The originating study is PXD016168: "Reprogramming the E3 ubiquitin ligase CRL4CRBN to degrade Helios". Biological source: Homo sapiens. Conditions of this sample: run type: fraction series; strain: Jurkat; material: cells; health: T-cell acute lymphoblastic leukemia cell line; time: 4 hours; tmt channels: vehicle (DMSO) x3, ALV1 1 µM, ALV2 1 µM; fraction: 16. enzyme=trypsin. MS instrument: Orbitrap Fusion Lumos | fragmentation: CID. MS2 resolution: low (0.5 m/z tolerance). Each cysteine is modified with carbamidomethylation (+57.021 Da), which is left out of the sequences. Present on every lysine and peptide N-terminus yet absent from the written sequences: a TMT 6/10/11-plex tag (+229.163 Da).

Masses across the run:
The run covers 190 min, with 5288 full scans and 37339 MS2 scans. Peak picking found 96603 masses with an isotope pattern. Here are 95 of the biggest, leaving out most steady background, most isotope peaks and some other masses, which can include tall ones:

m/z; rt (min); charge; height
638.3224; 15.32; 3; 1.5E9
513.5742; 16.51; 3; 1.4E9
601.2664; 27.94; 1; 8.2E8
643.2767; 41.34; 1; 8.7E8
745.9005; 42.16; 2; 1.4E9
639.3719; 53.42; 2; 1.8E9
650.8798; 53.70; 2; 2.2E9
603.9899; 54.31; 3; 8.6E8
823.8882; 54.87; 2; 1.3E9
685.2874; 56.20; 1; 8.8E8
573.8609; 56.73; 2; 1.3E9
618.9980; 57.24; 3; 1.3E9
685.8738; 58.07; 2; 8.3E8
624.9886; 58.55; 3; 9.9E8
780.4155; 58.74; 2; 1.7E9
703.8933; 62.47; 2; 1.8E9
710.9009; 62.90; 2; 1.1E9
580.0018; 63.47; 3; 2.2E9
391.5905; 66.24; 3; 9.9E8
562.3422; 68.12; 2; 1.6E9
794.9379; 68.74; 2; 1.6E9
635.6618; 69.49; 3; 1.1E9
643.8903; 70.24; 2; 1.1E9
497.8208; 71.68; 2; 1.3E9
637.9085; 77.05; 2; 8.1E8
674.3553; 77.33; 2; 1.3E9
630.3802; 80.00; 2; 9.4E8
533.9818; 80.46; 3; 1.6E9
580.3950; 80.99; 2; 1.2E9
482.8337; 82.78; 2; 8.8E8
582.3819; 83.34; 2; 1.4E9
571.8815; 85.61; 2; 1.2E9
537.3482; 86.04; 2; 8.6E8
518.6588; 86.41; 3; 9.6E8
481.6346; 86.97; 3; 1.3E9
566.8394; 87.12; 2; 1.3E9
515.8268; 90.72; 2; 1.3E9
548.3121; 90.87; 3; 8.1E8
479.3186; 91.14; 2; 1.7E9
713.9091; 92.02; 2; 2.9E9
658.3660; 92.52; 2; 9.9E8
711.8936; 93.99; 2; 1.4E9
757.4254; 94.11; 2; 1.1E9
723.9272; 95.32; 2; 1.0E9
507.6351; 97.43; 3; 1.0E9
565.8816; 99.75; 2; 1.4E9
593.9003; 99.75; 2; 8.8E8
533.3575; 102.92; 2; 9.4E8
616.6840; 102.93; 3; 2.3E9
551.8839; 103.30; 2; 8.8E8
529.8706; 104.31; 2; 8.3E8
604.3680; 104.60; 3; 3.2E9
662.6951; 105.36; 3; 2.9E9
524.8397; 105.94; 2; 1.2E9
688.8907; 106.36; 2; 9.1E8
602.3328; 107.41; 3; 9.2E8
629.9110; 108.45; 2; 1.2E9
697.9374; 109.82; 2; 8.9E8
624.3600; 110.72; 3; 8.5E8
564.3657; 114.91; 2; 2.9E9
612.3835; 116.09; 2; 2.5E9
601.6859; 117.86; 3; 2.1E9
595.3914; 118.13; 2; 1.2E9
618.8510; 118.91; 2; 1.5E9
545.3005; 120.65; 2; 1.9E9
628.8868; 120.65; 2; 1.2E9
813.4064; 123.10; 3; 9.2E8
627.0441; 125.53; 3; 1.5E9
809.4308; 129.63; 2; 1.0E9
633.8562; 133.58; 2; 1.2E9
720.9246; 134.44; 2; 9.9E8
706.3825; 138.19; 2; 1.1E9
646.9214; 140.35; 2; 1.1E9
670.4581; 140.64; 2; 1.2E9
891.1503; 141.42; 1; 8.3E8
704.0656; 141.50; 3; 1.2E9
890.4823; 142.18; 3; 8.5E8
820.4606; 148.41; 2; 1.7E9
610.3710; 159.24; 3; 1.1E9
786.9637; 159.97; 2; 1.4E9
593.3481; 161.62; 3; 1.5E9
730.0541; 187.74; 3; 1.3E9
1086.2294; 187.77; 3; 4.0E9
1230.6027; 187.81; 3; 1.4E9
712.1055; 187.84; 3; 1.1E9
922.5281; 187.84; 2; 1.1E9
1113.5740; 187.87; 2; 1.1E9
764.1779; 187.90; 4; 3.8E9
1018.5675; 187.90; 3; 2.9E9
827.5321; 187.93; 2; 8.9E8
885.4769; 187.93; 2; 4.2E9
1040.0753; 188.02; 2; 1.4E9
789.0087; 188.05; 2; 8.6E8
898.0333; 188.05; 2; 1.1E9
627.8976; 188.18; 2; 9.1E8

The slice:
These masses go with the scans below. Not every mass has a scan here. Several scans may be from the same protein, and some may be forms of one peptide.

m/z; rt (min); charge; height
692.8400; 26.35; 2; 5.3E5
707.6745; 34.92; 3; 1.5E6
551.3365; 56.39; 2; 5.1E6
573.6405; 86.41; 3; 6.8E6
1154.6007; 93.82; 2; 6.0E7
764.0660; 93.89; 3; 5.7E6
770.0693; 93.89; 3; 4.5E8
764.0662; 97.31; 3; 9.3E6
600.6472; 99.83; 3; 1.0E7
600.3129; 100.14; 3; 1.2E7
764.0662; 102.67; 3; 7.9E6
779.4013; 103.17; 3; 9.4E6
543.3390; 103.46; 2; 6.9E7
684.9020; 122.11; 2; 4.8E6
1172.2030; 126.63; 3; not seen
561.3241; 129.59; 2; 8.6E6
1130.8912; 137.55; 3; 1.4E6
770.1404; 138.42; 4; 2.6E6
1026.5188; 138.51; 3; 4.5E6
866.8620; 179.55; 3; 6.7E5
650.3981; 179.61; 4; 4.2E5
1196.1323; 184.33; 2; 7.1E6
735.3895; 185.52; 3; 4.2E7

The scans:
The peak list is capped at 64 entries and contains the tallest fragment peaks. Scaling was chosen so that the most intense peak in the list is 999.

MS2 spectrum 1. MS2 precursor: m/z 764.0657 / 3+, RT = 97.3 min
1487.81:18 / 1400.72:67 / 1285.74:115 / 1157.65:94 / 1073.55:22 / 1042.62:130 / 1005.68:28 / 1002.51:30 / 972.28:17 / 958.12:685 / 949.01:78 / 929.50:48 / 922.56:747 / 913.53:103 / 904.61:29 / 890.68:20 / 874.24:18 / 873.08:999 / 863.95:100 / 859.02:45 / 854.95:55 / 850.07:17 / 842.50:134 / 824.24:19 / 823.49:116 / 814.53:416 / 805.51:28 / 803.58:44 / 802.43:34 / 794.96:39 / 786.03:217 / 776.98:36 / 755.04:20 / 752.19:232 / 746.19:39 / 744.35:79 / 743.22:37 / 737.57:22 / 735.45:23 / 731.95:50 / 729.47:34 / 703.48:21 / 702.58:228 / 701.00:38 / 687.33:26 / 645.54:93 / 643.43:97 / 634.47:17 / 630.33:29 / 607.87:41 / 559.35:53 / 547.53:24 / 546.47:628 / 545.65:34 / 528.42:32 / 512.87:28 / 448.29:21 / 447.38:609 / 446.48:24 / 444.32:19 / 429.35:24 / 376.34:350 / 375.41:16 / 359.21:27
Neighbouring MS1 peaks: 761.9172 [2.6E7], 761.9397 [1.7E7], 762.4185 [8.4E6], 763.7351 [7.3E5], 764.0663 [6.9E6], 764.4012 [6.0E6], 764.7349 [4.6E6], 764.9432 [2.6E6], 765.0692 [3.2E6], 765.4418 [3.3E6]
Explained peaks:
  359.21 b1
  376.34 y1
  429.35 y2-H2O
  447.38 y2
  448.29 y2 isotope
  528.42 y3-H2O
  546.47 y3
  547.53 y3 isotope
  607.87 b10 2+
  643.43 b11 2+
  645.54 y4
  701.00 b12 2+
  702.58 y5
  703.48 y5 isotope
  729.47 b5
  735.45 b13-H2O 2+
  744.35 b13 2+
  786.03 b14-H2O 2+
  794.96 b14 2+
  803.58 y6
  814.53 b15-H2O 2+ or a6
  823.49 b15 2+
  842.50 b6
  863.95 b16-H2O 2+
  873.08 b16 2+
  890.68 y7
  913.53 b17-H2O 2+
  922.56 b17 2+
  929.50 b7
  949.01 b18-H2O 2+
  958.12 b18 2+
  1005.68 y8
  1042.62 b8
  1157.65 b9
  1285.74 b11
  1400.72 b12
  1487.81 b13
ID: EED(-18.01)GSLSLDGADSTGVVAK
Confidence in the match: tentative, 45%
Lower-ranked matches: EEDGS(-18.01)LSLDGADSTGVVAK, speculative, 25%; EE(-18.01)DGSLSLDGADSTGVVAK, speculative, 10%
The fragments leave the site open.

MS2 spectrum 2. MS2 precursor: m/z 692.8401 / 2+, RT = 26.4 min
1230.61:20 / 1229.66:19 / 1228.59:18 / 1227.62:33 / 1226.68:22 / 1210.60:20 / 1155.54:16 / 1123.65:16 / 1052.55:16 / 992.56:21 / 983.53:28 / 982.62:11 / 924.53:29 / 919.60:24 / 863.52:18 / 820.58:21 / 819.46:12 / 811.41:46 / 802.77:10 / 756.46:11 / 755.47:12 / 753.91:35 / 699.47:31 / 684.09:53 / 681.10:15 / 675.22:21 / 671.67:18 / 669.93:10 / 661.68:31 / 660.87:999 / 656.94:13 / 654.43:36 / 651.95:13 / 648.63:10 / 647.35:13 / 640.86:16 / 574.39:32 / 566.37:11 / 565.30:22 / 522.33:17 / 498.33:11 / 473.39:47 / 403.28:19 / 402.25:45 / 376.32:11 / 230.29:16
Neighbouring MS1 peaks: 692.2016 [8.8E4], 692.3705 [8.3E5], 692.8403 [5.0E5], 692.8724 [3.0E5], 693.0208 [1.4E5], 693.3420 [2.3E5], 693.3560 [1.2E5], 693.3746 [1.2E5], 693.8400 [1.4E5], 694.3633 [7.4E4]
Explained peaks:
  574.39 y5
  654.43 a3
  684.09 p-H2O 2+
  811.41 b4
  924.53 b5
  992.56 y8
  1052.55 b6
  1123.65 b7
  1210.60 b8
ID: YECEIQASR
Confidence in the match: good, 90%

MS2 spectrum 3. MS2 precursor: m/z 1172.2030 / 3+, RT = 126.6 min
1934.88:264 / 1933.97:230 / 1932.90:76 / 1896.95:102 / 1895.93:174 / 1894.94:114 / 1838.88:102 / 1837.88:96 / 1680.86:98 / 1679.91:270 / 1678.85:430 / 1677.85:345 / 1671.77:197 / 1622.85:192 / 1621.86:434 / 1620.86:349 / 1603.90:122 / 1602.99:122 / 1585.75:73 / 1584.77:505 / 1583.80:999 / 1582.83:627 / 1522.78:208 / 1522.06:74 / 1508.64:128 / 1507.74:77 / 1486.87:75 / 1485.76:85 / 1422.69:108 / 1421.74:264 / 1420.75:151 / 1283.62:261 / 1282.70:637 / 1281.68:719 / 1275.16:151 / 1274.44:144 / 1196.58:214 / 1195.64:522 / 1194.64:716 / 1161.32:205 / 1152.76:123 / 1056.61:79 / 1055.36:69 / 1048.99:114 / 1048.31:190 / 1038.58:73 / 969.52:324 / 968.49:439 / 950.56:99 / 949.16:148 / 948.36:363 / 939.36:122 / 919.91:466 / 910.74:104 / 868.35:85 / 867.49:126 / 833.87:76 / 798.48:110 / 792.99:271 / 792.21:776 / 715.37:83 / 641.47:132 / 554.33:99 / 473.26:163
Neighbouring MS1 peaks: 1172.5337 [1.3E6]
Explained peaks:
  473.26 b3
  554.33 y4
  641.47 y10 2+
  792.21 y13 2+
  798.48 y6
  867.49 b6
  868.35 b6 isotope
  910.74 y16-H2O 2+
  919.91 y16 2+
  948.36 y17 2+
  950.56 b7-H2O
  968.49 b7
  969.52 b7 isotope
  1038.58 y8-NH3
  1048.31 y19 2+
  1161.32 y21 2+
  1194.64 b9
  1195.64 b9 isotope
  1274.44 y23 2+
  1281.68 y10
  1282.70 y10 isotope
  1420.75 b11
  1485.76 y12
  1486.87 y12 isotope
  1507.74 b12
  1522.06 y27 2+
  1582.83 y13
  1620.86 b13
  1621.86 b13 isotope
  1677.85 b14
  1678.85 b14 isotope
  1837.88 y16
  1838.88 y16 isotope
  1894.94 y17
  1932.90 b17
ID: GADSFCTPEPESLGPGTPGFPEQEEDELHR
Confidence in the match: good, 90%

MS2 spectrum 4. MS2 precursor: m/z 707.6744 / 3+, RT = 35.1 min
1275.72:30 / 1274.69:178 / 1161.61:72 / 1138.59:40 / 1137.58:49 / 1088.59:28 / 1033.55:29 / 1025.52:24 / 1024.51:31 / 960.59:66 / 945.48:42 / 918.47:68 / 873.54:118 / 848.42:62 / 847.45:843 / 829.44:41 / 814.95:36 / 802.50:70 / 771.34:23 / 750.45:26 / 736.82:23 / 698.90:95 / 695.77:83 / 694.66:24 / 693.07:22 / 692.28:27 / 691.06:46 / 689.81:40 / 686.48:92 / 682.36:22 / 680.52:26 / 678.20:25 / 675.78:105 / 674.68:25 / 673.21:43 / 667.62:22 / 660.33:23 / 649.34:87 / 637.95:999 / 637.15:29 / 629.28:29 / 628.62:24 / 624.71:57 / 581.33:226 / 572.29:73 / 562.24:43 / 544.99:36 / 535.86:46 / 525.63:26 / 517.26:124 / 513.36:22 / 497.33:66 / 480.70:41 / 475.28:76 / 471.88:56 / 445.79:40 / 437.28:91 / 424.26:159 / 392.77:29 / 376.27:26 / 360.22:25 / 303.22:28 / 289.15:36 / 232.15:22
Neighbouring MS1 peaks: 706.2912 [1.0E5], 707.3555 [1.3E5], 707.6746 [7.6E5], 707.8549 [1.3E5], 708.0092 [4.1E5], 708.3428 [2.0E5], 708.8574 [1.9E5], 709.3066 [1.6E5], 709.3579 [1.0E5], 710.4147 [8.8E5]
Explained peaks:
  232.15 y2
  303.22 y3
  424.26 y9 2+
  437.28 b7 2+
  475.28 y5
  480.70 y10 2+
  517.26 b8 2+
  544.99 y11 2+
  562.24 y6
  581.33 b9 2+
  637.95 b10 2+
  649.34 y7
  660.33 y13 2+
  686.48 b11 2+
  750.45 y8
  802.50 b6
  814.95 b14-H2O 2+
  829.44 y9-H2O
  847.45 y9
  848.42 y9 isotope
  873.54 b7
  945.48 b17 2+
  960.59 y10
  1033.55 b8
  1088.59 y11
  1161.61 b9
  1274.69 b10
  1275.72 b10 isotope
ID: AEAATEACQLPTSSGDAGR
Confidence in the match: firm, 99%

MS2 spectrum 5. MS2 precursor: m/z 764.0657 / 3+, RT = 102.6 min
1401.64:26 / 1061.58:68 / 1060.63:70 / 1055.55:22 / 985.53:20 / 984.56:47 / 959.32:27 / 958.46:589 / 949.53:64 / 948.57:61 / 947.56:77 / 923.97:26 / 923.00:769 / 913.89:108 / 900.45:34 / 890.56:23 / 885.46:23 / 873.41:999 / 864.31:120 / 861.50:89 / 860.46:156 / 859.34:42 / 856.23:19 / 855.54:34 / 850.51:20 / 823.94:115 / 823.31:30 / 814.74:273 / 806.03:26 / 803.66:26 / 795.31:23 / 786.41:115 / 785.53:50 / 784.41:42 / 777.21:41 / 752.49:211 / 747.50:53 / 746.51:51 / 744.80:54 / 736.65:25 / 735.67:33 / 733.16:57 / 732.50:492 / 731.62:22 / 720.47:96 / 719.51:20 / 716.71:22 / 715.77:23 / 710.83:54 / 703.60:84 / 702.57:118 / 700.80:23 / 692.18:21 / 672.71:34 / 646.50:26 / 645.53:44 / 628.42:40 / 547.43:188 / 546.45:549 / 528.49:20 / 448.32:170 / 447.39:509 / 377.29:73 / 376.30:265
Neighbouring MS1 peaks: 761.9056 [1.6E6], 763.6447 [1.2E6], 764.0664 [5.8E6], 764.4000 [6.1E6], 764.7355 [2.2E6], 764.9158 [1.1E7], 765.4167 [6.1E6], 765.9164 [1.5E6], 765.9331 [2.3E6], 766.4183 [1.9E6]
Explained peaks:
  376.30 y1
  377.29 y1 isotope
  447.39 y2
  448.32 y2 isotope
  528.49 y3-H2O
  546.45 y3
  547.43 y3 isotope
  645.53 y4
  702.57 y5
  747.50 b5
  785.53 y6-H2O
  803.66 y6
  860.46 b6
  861.50 b6 isotope
  890.56 y7
  947.56 b7
  1060.63 b8
ID: EEDGSLSLD(-18.01)GADSTGVVAK
Confidence in the match: tentative, 45%
Lower-ranked matches: EEDGSLSLDGAD(-18.01)STGVVAK, tentative, 40%
The fragments leave the site open.

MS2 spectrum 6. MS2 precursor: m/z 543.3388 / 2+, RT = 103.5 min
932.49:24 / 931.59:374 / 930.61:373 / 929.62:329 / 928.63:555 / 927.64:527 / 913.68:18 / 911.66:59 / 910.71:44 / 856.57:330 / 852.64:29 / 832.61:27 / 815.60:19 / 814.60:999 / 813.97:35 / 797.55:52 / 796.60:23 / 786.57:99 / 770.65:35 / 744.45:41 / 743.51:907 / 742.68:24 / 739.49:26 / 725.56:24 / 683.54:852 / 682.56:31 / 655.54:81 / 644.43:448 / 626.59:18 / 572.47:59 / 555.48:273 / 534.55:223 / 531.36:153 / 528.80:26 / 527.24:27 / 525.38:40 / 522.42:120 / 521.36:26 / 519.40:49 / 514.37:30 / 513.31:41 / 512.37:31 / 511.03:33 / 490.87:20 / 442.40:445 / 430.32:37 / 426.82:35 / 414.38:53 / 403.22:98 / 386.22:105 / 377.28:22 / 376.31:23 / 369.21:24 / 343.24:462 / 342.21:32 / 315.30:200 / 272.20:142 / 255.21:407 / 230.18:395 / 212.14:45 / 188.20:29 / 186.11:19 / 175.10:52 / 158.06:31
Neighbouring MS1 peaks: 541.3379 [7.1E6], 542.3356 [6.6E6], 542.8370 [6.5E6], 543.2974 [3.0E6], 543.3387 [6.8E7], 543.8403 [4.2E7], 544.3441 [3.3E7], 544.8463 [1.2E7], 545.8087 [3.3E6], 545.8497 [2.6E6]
Explained peaks:
  175.10 y1
  255.21 y2-NH3
  272.20 y2
  315.30 a1
  343.24 b1
  386.22 y3-NH3
  403.22 y3
  414.38 a2
  442.40 b2
  513.31 y4-H2O
  531.36 y4
  534.55 p-H2O 2+
  555.48 b3
  644.43 y5
  655.54 a4
  683.54 b4
  743.51 y6
  744.45 y6 isotope
  786.57 a5
  796.60 b5-H2O
  797.55 b5-NH3
  814.60 b5
  815.60 b5 isotope
  911.66 b6
ID: LVLQMPR
Confidence in the match: firm, 99%

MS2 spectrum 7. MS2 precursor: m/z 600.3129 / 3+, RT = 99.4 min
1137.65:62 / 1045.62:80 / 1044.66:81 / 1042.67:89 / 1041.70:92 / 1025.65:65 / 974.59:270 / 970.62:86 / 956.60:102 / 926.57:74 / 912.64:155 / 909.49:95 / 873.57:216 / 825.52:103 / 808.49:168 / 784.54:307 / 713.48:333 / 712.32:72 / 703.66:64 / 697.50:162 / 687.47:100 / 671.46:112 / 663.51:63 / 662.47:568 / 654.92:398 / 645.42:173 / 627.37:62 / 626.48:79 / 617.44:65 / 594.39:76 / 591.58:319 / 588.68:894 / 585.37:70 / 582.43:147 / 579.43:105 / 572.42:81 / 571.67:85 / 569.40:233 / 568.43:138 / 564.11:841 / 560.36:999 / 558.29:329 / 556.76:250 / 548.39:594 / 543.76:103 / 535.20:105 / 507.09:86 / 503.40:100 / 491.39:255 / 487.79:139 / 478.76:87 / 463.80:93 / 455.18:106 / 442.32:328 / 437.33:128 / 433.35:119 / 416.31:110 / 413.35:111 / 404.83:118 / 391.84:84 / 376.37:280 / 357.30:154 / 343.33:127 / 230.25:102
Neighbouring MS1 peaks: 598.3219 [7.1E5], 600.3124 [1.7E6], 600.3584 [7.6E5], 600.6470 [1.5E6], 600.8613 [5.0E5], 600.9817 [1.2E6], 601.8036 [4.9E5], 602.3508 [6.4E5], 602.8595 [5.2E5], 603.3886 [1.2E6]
Explained peaks:
  343.33 b1
  376.37 y1
  413.35 y5 2+
  437.33 b5 2+
  463.80 y6 2+
  487.79 b6 2+
  491.39 y2
  543.76 y7 2+
  548.39 y3
  560.36 b7-H2O 2+
  569.40 b7 2+
  572.42 a3
  582.43 b3-H2O
  594.39 p-H2O 3+
  617.44 b8-H2O 2+
  626.48 b8 2+
  645.42 y4-NH3
  654.92 b9 2+
  662.47 y4
  663.51 y4 isotope
  703.66 b10-H2O 2+
  712.32 b10 2+
  713.48 b4
  808.49 y5-NH3
  825.52 y5
  873.57 b5
  909.49 y6-NH3
  926.57 y6
  956.60 b6-H2O
  974.59 b6
  1137.65 b7
ID: LPCICTYNGDK
Confidence in the match: firm, 99%

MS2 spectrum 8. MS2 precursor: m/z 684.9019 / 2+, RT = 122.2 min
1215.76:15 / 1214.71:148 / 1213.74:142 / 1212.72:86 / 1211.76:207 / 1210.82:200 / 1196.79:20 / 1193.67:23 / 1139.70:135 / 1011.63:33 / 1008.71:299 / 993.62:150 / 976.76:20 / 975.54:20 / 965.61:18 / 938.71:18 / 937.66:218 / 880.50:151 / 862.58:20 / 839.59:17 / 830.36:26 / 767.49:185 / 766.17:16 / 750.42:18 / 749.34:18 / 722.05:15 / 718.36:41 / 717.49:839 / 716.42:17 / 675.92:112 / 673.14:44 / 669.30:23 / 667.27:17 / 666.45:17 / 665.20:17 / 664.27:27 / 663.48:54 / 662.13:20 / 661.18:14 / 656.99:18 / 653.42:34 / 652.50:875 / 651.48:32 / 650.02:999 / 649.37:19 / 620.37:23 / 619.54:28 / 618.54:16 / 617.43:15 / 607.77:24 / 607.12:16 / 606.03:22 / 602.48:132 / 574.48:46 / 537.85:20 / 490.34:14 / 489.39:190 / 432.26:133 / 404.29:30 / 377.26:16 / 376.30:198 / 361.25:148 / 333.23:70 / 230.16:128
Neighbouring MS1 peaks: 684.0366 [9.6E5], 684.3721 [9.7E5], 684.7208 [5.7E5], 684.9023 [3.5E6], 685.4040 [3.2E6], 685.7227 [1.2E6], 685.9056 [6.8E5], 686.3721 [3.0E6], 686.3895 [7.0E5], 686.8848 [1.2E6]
Explained peaks:
  333.23 a1
  361.25 b1
  376.30 y1
  377.26 y1 isotope
  404.29 a2
  432.26 b2
  489.39 y2 or b3
  574.48 a4
  602.48 b4
  652.50 y3
  653.42 y3 isotope
  675.92 p-H2O 2+
  717.49 b5
  718.36 b5 isotope
  767.49 y4
  880.50 b6 or y5
  937.66 y6
  938.71 y6 isotope
  975.54 b7-H2O
  993.62 b7
  1008.71 y7
ID: MAGLDYLK
Confidence in the match: firm, 99%

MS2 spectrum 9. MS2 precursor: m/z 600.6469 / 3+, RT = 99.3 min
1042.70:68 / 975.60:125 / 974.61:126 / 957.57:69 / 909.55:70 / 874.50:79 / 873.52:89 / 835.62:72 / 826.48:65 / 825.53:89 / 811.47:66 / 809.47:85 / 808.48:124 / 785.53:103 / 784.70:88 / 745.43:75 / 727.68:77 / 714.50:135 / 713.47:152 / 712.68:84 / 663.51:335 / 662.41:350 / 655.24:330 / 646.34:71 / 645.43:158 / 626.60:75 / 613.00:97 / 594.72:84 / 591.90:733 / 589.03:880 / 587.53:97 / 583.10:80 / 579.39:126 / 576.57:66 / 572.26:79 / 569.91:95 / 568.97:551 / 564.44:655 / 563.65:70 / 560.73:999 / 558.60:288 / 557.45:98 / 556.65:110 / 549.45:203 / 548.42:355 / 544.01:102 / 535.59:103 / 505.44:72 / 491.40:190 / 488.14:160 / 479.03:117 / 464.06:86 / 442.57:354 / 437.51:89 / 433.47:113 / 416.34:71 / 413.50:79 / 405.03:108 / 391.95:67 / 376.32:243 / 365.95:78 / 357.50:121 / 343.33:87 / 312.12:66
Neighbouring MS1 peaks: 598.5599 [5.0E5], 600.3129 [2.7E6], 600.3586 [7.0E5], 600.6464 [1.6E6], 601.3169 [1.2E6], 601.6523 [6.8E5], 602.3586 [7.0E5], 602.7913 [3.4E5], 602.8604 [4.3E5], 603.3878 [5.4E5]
Explained peaks:
  343.33 b1
  376.32 y1
  413.50 y5 2+
  437.51 b5 2+
  464.06 y6 2+
  479.03 b6-H2O 2+
  488.14 b6 2+
  491.40 y2
  544.01 y7 2+
  548.42 y3
  626.60 b8 2+
  645.43 y4-NH3
  646.34 y4-NH3 isotope
  655.24 b9 2+
  662.41 y4
  712.68 b10 2+
  713.47 b4
  808.48 y5-NH3
  825.53 y5
  873.52 b5
  909.55 y6-NH3
  974.61 b6
ID: LPCICTYNGDK as its M+1 isotope
Confidence in the match: good, 95%

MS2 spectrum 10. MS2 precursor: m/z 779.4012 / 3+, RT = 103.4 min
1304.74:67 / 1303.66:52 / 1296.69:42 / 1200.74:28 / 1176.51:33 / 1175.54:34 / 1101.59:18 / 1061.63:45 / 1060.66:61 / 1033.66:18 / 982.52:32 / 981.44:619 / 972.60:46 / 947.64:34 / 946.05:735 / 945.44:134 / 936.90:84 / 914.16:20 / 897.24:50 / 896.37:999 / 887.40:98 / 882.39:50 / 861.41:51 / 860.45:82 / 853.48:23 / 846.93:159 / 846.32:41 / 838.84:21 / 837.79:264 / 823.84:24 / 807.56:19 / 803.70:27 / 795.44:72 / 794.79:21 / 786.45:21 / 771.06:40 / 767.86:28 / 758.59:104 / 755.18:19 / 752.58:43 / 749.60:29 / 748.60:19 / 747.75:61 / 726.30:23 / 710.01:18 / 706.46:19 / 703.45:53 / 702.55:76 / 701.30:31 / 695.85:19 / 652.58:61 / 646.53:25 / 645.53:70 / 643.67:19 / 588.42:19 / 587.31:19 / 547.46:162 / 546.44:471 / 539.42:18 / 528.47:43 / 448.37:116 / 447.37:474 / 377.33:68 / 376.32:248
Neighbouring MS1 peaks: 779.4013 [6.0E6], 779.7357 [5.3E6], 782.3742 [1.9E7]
Explained peaks:
  376.32 y1
  377.33 y1 isotope
  447.37 y2
  448.37 y2 isotope
  528.47 y3-H2O
  546.44 y3
  547.46 y3 isotope
  645.53 y4
  646.53 y4 isotope
  702.55 y5
  758.59 b13-H2O 2+
  795.44 y14 2+
  803.70 y6
  837.79 b15-H2O 2+ or b15-NH3 2+
  860.45 b6
  861.41 b6 isotope
  887.40 b16-H2O 2+ or b16-NH3 2+
  896.37 b16 2+
  936.90 b17-H2O 2+ or b17-NH3 2+
  945.44 b17 2+
  947.64 b7
  981.44 b18 2+
  1033.66 y8
  1060.66 b8
  1061.63 b8 isotope
  1175.54 b9
  1303.66 b11
ID: EEDGSLSLDGADS(+27.99)TGVVAK
Confidence in the match: fair, 80%
Lower-ranked matches: EEDGSLSLDGADST(+27.99)GVVAK, speculative, 5%
The fragments leave the site open.

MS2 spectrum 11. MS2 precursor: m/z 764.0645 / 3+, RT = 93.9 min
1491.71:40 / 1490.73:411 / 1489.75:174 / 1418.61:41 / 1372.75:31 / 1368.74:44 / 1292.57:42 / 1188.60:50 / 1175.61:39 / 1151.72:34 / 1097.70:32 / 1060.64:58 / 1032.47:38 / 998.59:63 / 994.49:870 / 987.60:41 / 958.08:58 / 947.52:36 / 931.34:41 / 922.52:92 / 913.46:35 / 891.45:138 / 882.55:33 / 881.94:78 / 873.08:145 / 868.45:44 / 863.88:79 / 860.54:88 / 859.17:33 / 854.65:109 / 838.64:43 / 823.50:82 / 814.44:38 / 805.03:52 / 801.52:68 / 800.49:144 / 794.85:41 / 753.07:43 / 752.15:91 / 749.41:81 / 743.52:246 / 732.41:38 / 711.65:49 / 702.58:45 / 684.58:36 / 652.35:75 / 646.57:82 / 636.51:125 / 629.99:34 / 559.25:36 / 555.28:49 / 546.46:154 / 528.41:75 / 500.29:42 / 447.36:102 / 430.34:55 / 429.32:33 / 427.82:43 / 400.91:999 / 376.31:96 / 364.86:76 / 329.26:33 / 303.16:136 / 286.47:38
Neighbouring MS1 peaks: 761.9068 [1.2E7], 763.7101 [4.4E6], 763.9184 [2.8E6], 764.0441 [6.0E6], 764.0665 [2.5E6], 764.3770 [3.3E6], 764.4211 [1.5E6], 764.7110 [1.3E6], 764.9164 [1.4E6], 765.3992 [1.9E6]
Explained peaks:
  376.31 y1
  429.32 y2-H2O
  430.34 y2-NH3
  447.36 y2
  528.41 y3-H2O
  546.46 y3
  652.35 b11 2+
  684.58 y5-H2O
  702.58 y5
  814.44 b15-H2O 2+
  823.50 b15 2+
  854.65 y7-H2O
  860.54 b6
  873.08 b16 2+
  922.52 b17 2+
  947.52 b7
  987.60 y8
  1060.64 b8
  1097.70 y10-H2O
  1175.61 b9
  1418.61 b12
ID: EEDGSLSLDGADST(-18.01)GVVAK
Confidence in the match: speculative, 25%
Lower-ranked matches: EEDGSLSLDGADS(-18.01)TGVVAK, speculative, 10%
The fragments leave the site open.

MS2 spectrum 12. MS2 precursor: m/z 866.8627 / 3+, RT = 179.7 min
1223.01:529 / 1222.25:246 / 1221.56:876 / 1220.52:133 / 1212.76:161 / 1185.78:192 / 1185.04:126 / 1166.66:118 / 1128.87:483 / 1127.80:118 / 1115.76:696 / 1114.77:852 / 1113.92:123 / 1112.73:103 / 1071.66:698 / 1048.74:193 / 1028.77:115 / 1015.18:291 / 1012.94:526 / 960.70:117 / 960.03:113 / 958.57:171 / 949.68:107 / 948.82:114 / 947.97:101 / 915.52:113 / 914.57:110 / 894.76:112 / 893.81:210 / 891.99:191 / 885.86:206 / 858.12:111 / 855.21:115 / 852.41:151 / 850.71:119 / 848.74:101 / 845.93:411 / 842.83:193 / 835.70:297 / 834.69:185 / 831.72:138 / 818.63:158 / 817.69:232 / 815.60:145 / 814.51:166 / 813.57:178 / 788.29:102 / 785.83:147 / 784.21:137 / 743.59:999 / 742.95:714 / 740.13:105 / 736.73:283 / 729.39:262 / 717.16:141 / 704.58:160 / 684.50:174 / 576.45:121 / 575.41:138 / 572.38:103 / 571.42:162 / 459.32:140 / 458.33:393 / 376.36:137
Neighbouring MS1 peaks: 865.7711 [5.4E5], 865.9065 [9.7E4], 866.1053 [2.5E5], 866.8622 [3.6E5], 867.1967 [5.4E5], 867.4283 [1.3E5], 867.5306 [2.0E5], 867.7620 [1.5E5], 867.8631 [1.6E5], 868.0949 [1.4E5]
Explained peaks:
  376.36 y1
  458.33 b2
  459.32 b2 isotope
  571.42 b3
  575.41 y3
  684.50 b4
  704.58 y4
  736.73 y9 2+
  742.95 b9 2+
  813.57 b5
  817.69 y5
  818.63 y5 isotope
  891.99 b12 2+
  893.81 y12 2+
  914.57 b6
  1012.94 b14 2+
  1028.77 b7
  1114.77 y8
  1115.76 y8 isotope
  1127.80 b8
  1128.87 y16 2+
ID: LDIIETNVKPSILEAQK
Confidence in the match: firm, 99%

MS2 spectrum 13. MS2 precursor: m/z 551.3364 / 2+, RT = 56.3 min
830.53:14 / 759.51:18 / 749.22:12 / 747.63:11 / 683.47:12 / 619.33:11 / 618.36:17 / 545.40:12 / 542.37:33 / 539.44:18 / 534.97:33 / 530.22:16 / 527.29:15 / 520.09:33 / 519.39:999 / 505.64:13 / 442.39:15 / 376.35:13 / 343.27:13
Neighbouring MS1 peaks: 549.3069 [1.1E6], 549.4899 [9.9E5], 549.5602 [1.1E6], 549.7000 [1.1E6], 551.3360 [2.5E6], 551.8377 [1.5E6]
Explained peaks:
  542.37 p-H2O 2+
  830.53 b5
ID: LVLQM(+15.99)PR
Confidence in the match: good, 90%

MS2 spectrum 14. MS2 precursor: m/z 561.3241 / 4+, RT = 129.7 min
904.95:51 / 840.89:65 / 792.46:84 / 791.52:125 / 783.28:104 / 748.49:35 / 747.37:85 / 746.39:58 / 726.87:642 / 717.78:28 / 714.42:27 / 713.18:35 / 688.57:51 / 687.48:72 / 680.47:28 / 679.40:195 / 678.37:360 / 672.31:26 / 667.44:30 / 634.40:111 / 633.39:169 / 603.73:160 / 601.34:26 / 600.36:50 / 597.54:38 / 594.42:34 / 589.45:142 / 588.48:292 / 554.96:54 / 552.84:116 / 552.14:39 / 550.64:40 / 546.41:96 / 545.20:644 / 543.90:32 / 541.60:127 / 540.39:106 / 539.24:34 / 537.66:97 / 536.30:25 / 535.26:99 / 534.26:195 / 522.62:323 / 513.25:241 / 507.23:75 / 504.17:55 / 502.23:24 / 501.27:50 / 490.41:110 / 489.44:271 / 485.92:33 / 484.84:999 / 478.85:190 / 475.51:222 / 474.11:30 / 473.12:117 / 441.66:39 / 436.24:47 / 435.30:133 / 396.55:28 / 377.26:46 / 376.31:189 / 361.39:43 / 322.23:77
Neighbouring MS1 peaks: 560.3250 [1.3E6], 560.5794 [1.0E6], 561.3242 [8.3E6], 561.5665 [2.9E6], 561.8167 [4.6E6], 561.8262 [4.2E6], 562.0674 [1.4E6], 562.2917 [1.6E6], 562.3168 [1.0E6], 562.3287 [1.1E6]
Explained peaks: no ion series assigned
ID: unknown

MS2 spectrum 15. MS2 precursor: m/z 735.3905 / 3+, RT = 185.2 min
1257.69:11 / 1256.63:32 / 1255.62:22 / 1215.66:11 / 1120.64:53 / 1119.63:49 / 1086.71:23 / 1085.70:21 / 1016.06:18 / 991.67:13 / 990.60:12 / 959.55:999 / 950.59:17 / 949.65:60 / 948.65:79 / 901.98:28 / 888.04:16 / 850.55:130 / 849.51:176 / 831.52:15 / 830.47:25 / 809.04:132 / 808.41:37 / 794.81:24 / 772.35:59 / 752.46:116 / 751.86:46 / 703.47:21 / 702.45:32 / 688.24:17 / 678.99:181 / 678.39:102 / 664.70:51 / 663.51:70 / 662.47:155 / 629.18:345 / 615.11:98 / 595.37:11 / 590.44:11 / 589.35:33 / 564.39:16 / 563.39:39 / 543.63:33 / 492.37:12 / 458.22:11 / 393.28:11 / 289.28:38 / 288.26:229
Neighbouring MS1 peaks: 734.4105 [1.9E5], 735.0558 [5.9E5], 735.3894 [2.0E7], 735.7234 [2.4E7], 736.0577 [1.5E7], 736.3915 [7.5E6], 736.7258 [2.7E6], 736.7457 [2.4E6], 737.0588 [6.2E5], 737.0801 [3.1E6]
Explained peaks:
  288.26 y2
  393.28 b1
  492.37 b2
  543.63 y8 2+
  563.39 b3
  564.39 b3 isotope
  589.35 y4
  590.44 y4 isotope
  629.18 b9 2+
  662.47 b4
  663.51 b4 isotope
  678.39 b10 2+
  702.45 y5
  751.86 b11 2+
  808.41 b12 2+
  830.47 b6
  849.51 y6
  948.65 y7
  949.65 y7 isotope
  990.60 b7
  1085.70 y8
  1119.63 b8
  1256.63 b9
  1257.69 b9 isotope
ID: YVAVPACEHVFIWDLR
Confidence in the match: firm, 99%

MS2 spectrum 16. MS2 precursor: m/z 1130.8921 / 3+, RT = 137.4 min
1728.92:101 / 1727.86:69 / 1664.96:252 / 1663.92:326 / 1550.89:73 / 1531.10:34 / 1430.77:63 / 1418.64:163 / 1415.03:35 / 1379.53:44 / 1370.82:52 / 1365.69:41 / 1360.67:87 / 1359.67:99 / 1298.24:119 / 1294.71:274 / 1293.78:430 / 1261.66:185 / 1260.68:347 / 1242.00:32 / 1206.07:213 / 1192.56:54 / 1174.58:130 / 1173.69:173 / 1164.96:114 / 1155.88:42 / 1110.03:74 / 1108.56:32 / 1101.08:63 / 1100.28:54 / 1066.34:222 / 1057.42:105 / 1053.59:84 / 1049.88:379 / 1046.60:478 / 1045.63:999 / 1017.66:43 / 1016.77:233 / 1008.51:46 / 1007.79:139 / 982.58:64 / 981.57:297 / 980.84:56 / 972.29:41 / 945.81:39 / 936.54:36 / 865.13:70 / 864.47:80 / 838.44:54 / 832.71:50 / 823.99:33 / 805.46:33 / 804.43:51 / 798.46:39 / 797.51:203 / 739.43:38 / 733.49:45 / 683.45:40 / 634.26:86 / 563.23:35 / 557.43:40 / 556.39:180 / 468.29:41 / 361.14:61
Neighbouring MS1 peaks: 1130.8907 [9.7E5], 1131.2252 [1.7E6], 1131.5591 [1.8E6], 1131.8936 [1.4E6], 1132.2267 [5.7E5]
Explained peaks:
  361.14 y2
  556.39 b3
  557.43 b3 isotope
  563.23 y4
  634.26 y5
  733.49 y6
  797.51 b6
  798.46 b6 isotope
  804.43 y7
  805.46 y7 isotope
  864.47 y17 2+
  936.54 b16-H2O 2+
  981.57 b8
  982.58 b8 isotope
  1007.79 b18-H2O 2+
  1016.77 b18 2+
  1045.63 y10
  1046.60 y10 isotope
  1049.88 y20 2+
  1066.34 b19 2+
  1100.28 y21 2+
  1173.69 y11
  1174.58 y11 isotope
  1192.56 b10
  1206.07 y23 2+
  1260.68 y12
  1261.66 y12 isotope
  1293.78 b11
  1294.71 b11 isotope
  1359.67 y13
  1360.67 y13 isotope
  1415.03 b27 2+
  1418.64 y28 2+
  1430.77 y14
  1531.10 y30 2+
  1550.89 b13
  1663.92 b14
  1664.96 b14 isotope
  1727.86 y17
ID: TPQPGSPSPNTPCLPEAAVSQPGSAVASDWR
Confidence in the match: firm, 99%

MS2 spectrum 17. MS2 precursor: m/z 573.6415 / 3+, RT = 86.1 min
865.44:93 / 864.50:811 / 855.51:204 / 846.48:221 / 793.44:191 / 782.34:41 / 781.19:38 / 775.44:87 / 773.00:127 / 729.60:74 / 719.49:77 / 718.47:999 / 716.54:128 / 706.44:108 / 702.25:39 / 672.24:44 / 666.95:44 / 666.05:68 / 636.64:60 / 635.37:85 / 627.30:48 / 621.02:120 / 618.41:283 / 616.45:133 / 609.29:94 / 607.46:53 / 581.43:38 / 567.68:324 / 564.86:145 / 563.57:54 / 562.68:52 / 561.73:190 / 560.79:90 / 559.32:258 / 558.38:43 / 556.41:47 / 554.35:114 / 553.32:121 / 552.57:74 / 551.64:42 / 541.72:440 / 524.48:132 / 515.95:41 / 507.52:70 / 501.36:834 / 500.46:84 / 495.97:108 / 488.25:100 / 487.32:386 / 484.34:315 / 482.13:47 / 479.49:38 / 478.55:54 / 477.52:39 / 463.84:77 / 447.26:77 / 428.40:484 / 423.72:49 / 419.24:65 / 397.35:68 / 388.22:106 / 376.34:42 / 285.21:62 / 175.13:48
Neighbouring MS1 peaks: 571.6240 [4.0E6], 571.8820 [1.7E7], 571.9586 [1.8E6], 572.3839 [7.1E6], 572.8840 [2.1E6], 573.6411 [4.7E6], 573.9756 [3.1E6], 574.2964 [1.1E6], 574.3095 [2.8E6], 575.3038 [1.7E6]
Explained peaks:
  175.13 y1
  428.40 y7 2+
  463.84 y8 2+
  484.34 y4
  501.36 b7 2+
  507.52 y9 2+
  553.32 y5-H2O
  567.68 p-H2O 3+
  609.29 b9-H2O 2+
  616.45 y11 2+
  618.41 b9 2+
  635.37 b3
  706.44 b4
  716.54 b11 2+
  718.47 y6
  719.49 y6 isotope
  773.00 b12 2+
  775.44 b5-H2O
  793.44 b5
  846.48 b6-H2O
  855.51 y7
  864.50 b6
  865.44 b6 isotope
ID: EEFASAHFSPVLR
Confidence in the match: firm, 99%

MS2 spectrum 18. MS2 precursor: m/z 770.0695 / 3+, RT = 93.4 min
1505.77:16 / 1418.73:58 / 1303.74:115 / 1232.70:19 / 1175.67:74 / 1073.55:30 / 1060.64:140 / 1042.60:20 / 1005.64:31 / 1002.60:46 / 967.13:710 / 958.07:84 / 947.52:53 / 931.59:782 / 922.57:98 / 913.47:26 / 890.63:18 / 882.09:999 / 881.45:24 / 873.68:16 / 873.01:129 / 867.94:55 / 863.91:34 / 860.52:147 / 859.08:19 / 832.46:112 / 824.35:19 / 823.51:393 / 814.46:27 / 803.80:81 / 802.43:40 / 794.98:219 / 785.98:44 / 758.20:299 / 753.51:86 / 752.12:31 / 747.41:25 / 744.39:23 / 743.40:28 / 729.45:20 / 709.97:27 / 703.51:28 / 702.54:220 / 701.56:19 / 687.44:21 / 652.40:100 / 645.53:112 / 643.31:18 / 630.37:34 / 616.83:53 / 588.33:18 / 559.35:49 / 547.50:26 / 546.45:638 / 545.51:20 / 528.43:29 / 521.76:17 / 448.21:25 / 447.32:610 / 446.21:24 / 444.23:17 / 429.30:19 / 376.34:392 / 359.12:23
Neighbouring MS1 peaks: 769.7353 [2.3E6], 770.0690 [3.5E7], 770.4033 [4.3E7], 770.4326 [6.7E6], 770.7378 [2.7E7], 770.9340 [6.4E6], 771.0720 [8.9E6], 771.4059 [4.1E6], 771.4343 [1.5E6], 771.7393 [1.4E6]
Explained peaks:
  376.34 y1
  447.32 y2
  448.21 y2 isotope
  528.43 y3-H2O
  546.45 y3
  547.50 y3 isotope
  616.83 b10 2+
  645.53 y4
  652.40 b11 2+
  702.54 y5
  703.51 y5 isotope
  709.97 b12 2+
  729.45 b5-H2O
  747.41 b5
  753.51 b13 2+
  794.98 b14-H2O 2+
  803.80 b14 2+
  823.51 b15-H2O 2+
  832.46 b15 2+ or a6
  860.52 b6
  873.01 b16-H2O 2+
  882.09 b16 2+
  890.63 y7
  922.57 b17-H2O 2+
  931.59 b17 2+
  947.52 b7
  958.07 b18-H2O 2+
  967.13 b18 2+
  1005.64 y8
  1042.60 b8-H2O
  1060.64 b8
  1175.67 b9
  1232.70 b10
  1303.74 b11
  1418.73 b12
  1505.77 b13
ID: EEDGSLSLDGADSTGVVAK
Confidence in the match: firm, 99%

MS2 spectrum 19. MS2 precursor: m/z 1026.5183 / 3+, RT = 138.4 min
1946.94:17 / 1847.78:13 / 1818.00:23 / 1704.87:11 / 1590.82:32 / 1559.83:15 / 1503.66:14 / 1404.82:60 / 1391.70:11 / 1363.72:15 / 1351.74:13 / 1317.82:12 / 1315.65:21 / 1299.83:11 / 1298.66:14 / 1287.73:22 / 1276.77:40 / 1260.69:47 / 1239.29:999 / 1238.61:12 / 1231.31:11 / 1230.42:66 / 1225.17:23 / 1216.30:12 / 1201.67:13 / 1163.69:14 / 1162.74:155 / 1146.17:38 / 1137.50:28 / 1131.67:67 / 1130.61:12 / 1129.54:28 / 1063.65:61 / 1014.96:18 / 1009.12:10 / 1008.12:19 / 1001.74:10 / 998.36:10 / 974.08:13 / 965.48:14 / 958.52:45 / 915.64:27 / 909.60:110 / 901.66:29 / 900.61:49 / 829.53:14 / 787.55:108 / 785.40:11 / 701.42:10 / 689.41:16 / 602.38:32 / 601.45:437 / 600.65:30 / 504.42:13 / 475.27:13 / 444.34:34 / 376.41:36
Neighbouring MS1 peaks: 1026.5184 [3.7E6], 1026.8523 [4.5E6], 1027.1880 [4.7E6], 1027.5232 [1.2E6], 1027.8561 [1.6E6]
Explained peaks:
  376.41 y1
  444.34 b2
  601.45 y3
  602.38 y3 isotope
  787.55 y4
  829.53 b5
  900.61 b6
  909.60 b14 2+
  915.64 y5
  958.52 y14 2+
  1063.65 b7
  1131.67 y7
  1146.17 b18 2+
  1162.74 b8
  1163.69 b8 isotope
  1230.42 b19-H2O 2+
  1239.29 b19 2+
  1260.69 y8
  1276.77 b9
  1287.73 b20 2+
  1404.82 b10
  1590.82 b12
  1704.87 b13
  1818.00 b14
ID: TLPCQAYVNQGENLETDQWPQK
Confidence in the match: firm, 99%

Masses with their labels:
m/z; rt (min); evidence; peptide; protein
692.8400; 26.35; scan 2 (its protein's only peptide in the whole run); YECEIQASR; BRMS1L (rests on one peptide)
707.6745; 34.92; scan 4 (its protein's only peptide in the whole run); AEAATEACQLPTSSGDAGR; DCUN1D3 (rests on one peptide)
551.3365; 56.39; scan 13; LVLQM(+15.99)PR; ELP1
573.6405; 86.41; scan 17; EEFASAHFSPVLR; TELO2
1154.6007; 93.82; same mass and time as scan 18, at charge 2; EEDGSLSLDGADSTGVVAK; TRIM28
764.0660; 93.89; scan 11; EEDGSLSLDGADST(-18.01)GVVAK (only a guess); TRIM28, if the peptide is right
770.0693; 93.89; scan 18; EEDGSLSLDGADSTGVVAK; TRIM28
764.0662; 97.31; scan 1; EED(-18.01)GSLSLDGADSTGVVAK (only a guess); TRIM28, if the peptide is right
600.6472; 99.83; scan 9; LPCICTYNGDK as its M+1 isotope; STRN3
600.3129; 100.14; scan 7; LPCICTYNGDK; STRN3
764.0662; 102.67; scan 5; EEDGSLSLD(-18.01)GADSTGVVAK (site uncertain); TRIM28
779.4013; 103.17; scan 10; EEDGSLSLDGADS(+27.99)TGVVAK (site uncertain); TRIM28
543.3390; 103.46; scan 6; LVLQMPR; ELP1
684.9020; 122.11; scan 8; MAGLDYLK; WDR3
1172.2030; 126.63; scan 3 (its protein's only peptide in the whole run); GADSFCTPEPESLGPGTPGFPEQEEDELHR; SLC4A2 (rests on one peptide)
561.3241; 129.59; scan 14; not assigned; -
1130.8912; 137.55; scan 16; TPQPGSPSPNTPCLPEAAVSQPGSAVASDWR; TELO2
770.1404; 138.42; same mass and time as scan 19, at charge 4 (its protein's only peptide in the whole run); TLPCQAYVNQGENLETDQWPQK; PTOV1 (rests on one peptide)
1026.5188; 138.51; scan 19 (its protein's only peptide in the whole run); TLPCQAYVNQGENLETDQWPQK; PTOV1 (rests on one peptide)
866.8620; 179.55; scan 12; LDIIETNVKPSILEAQK; ELP1
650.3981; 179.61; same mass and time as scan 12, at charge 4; LDIIETNVKPSILEAQK; ELP1
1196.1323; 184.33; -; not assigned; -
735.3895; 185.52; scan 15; YVAVPACEHVFIWDLR; WDR3

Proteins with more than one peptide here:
- Scans 6, 12 and 13: 2 peptides of Elongator complex protein 1 (ELP1, O95163). These scans cover residues 707-713 and 1102-1118 of its 1332 residues.
- Scans 8 and 15: 2 peptides of WD repeat-containing protein 3 (WDR3, Q9UNX4). These scans cover residues 38-53 and 899-906 of its 943 residues.
- Scans 16 and 17: 2 peptides of Telomere length regulation protein TEL2 homolog (TELO2, Q9Y4R8). These scans cover residues 52-64 and 632-662 of its 837 residues.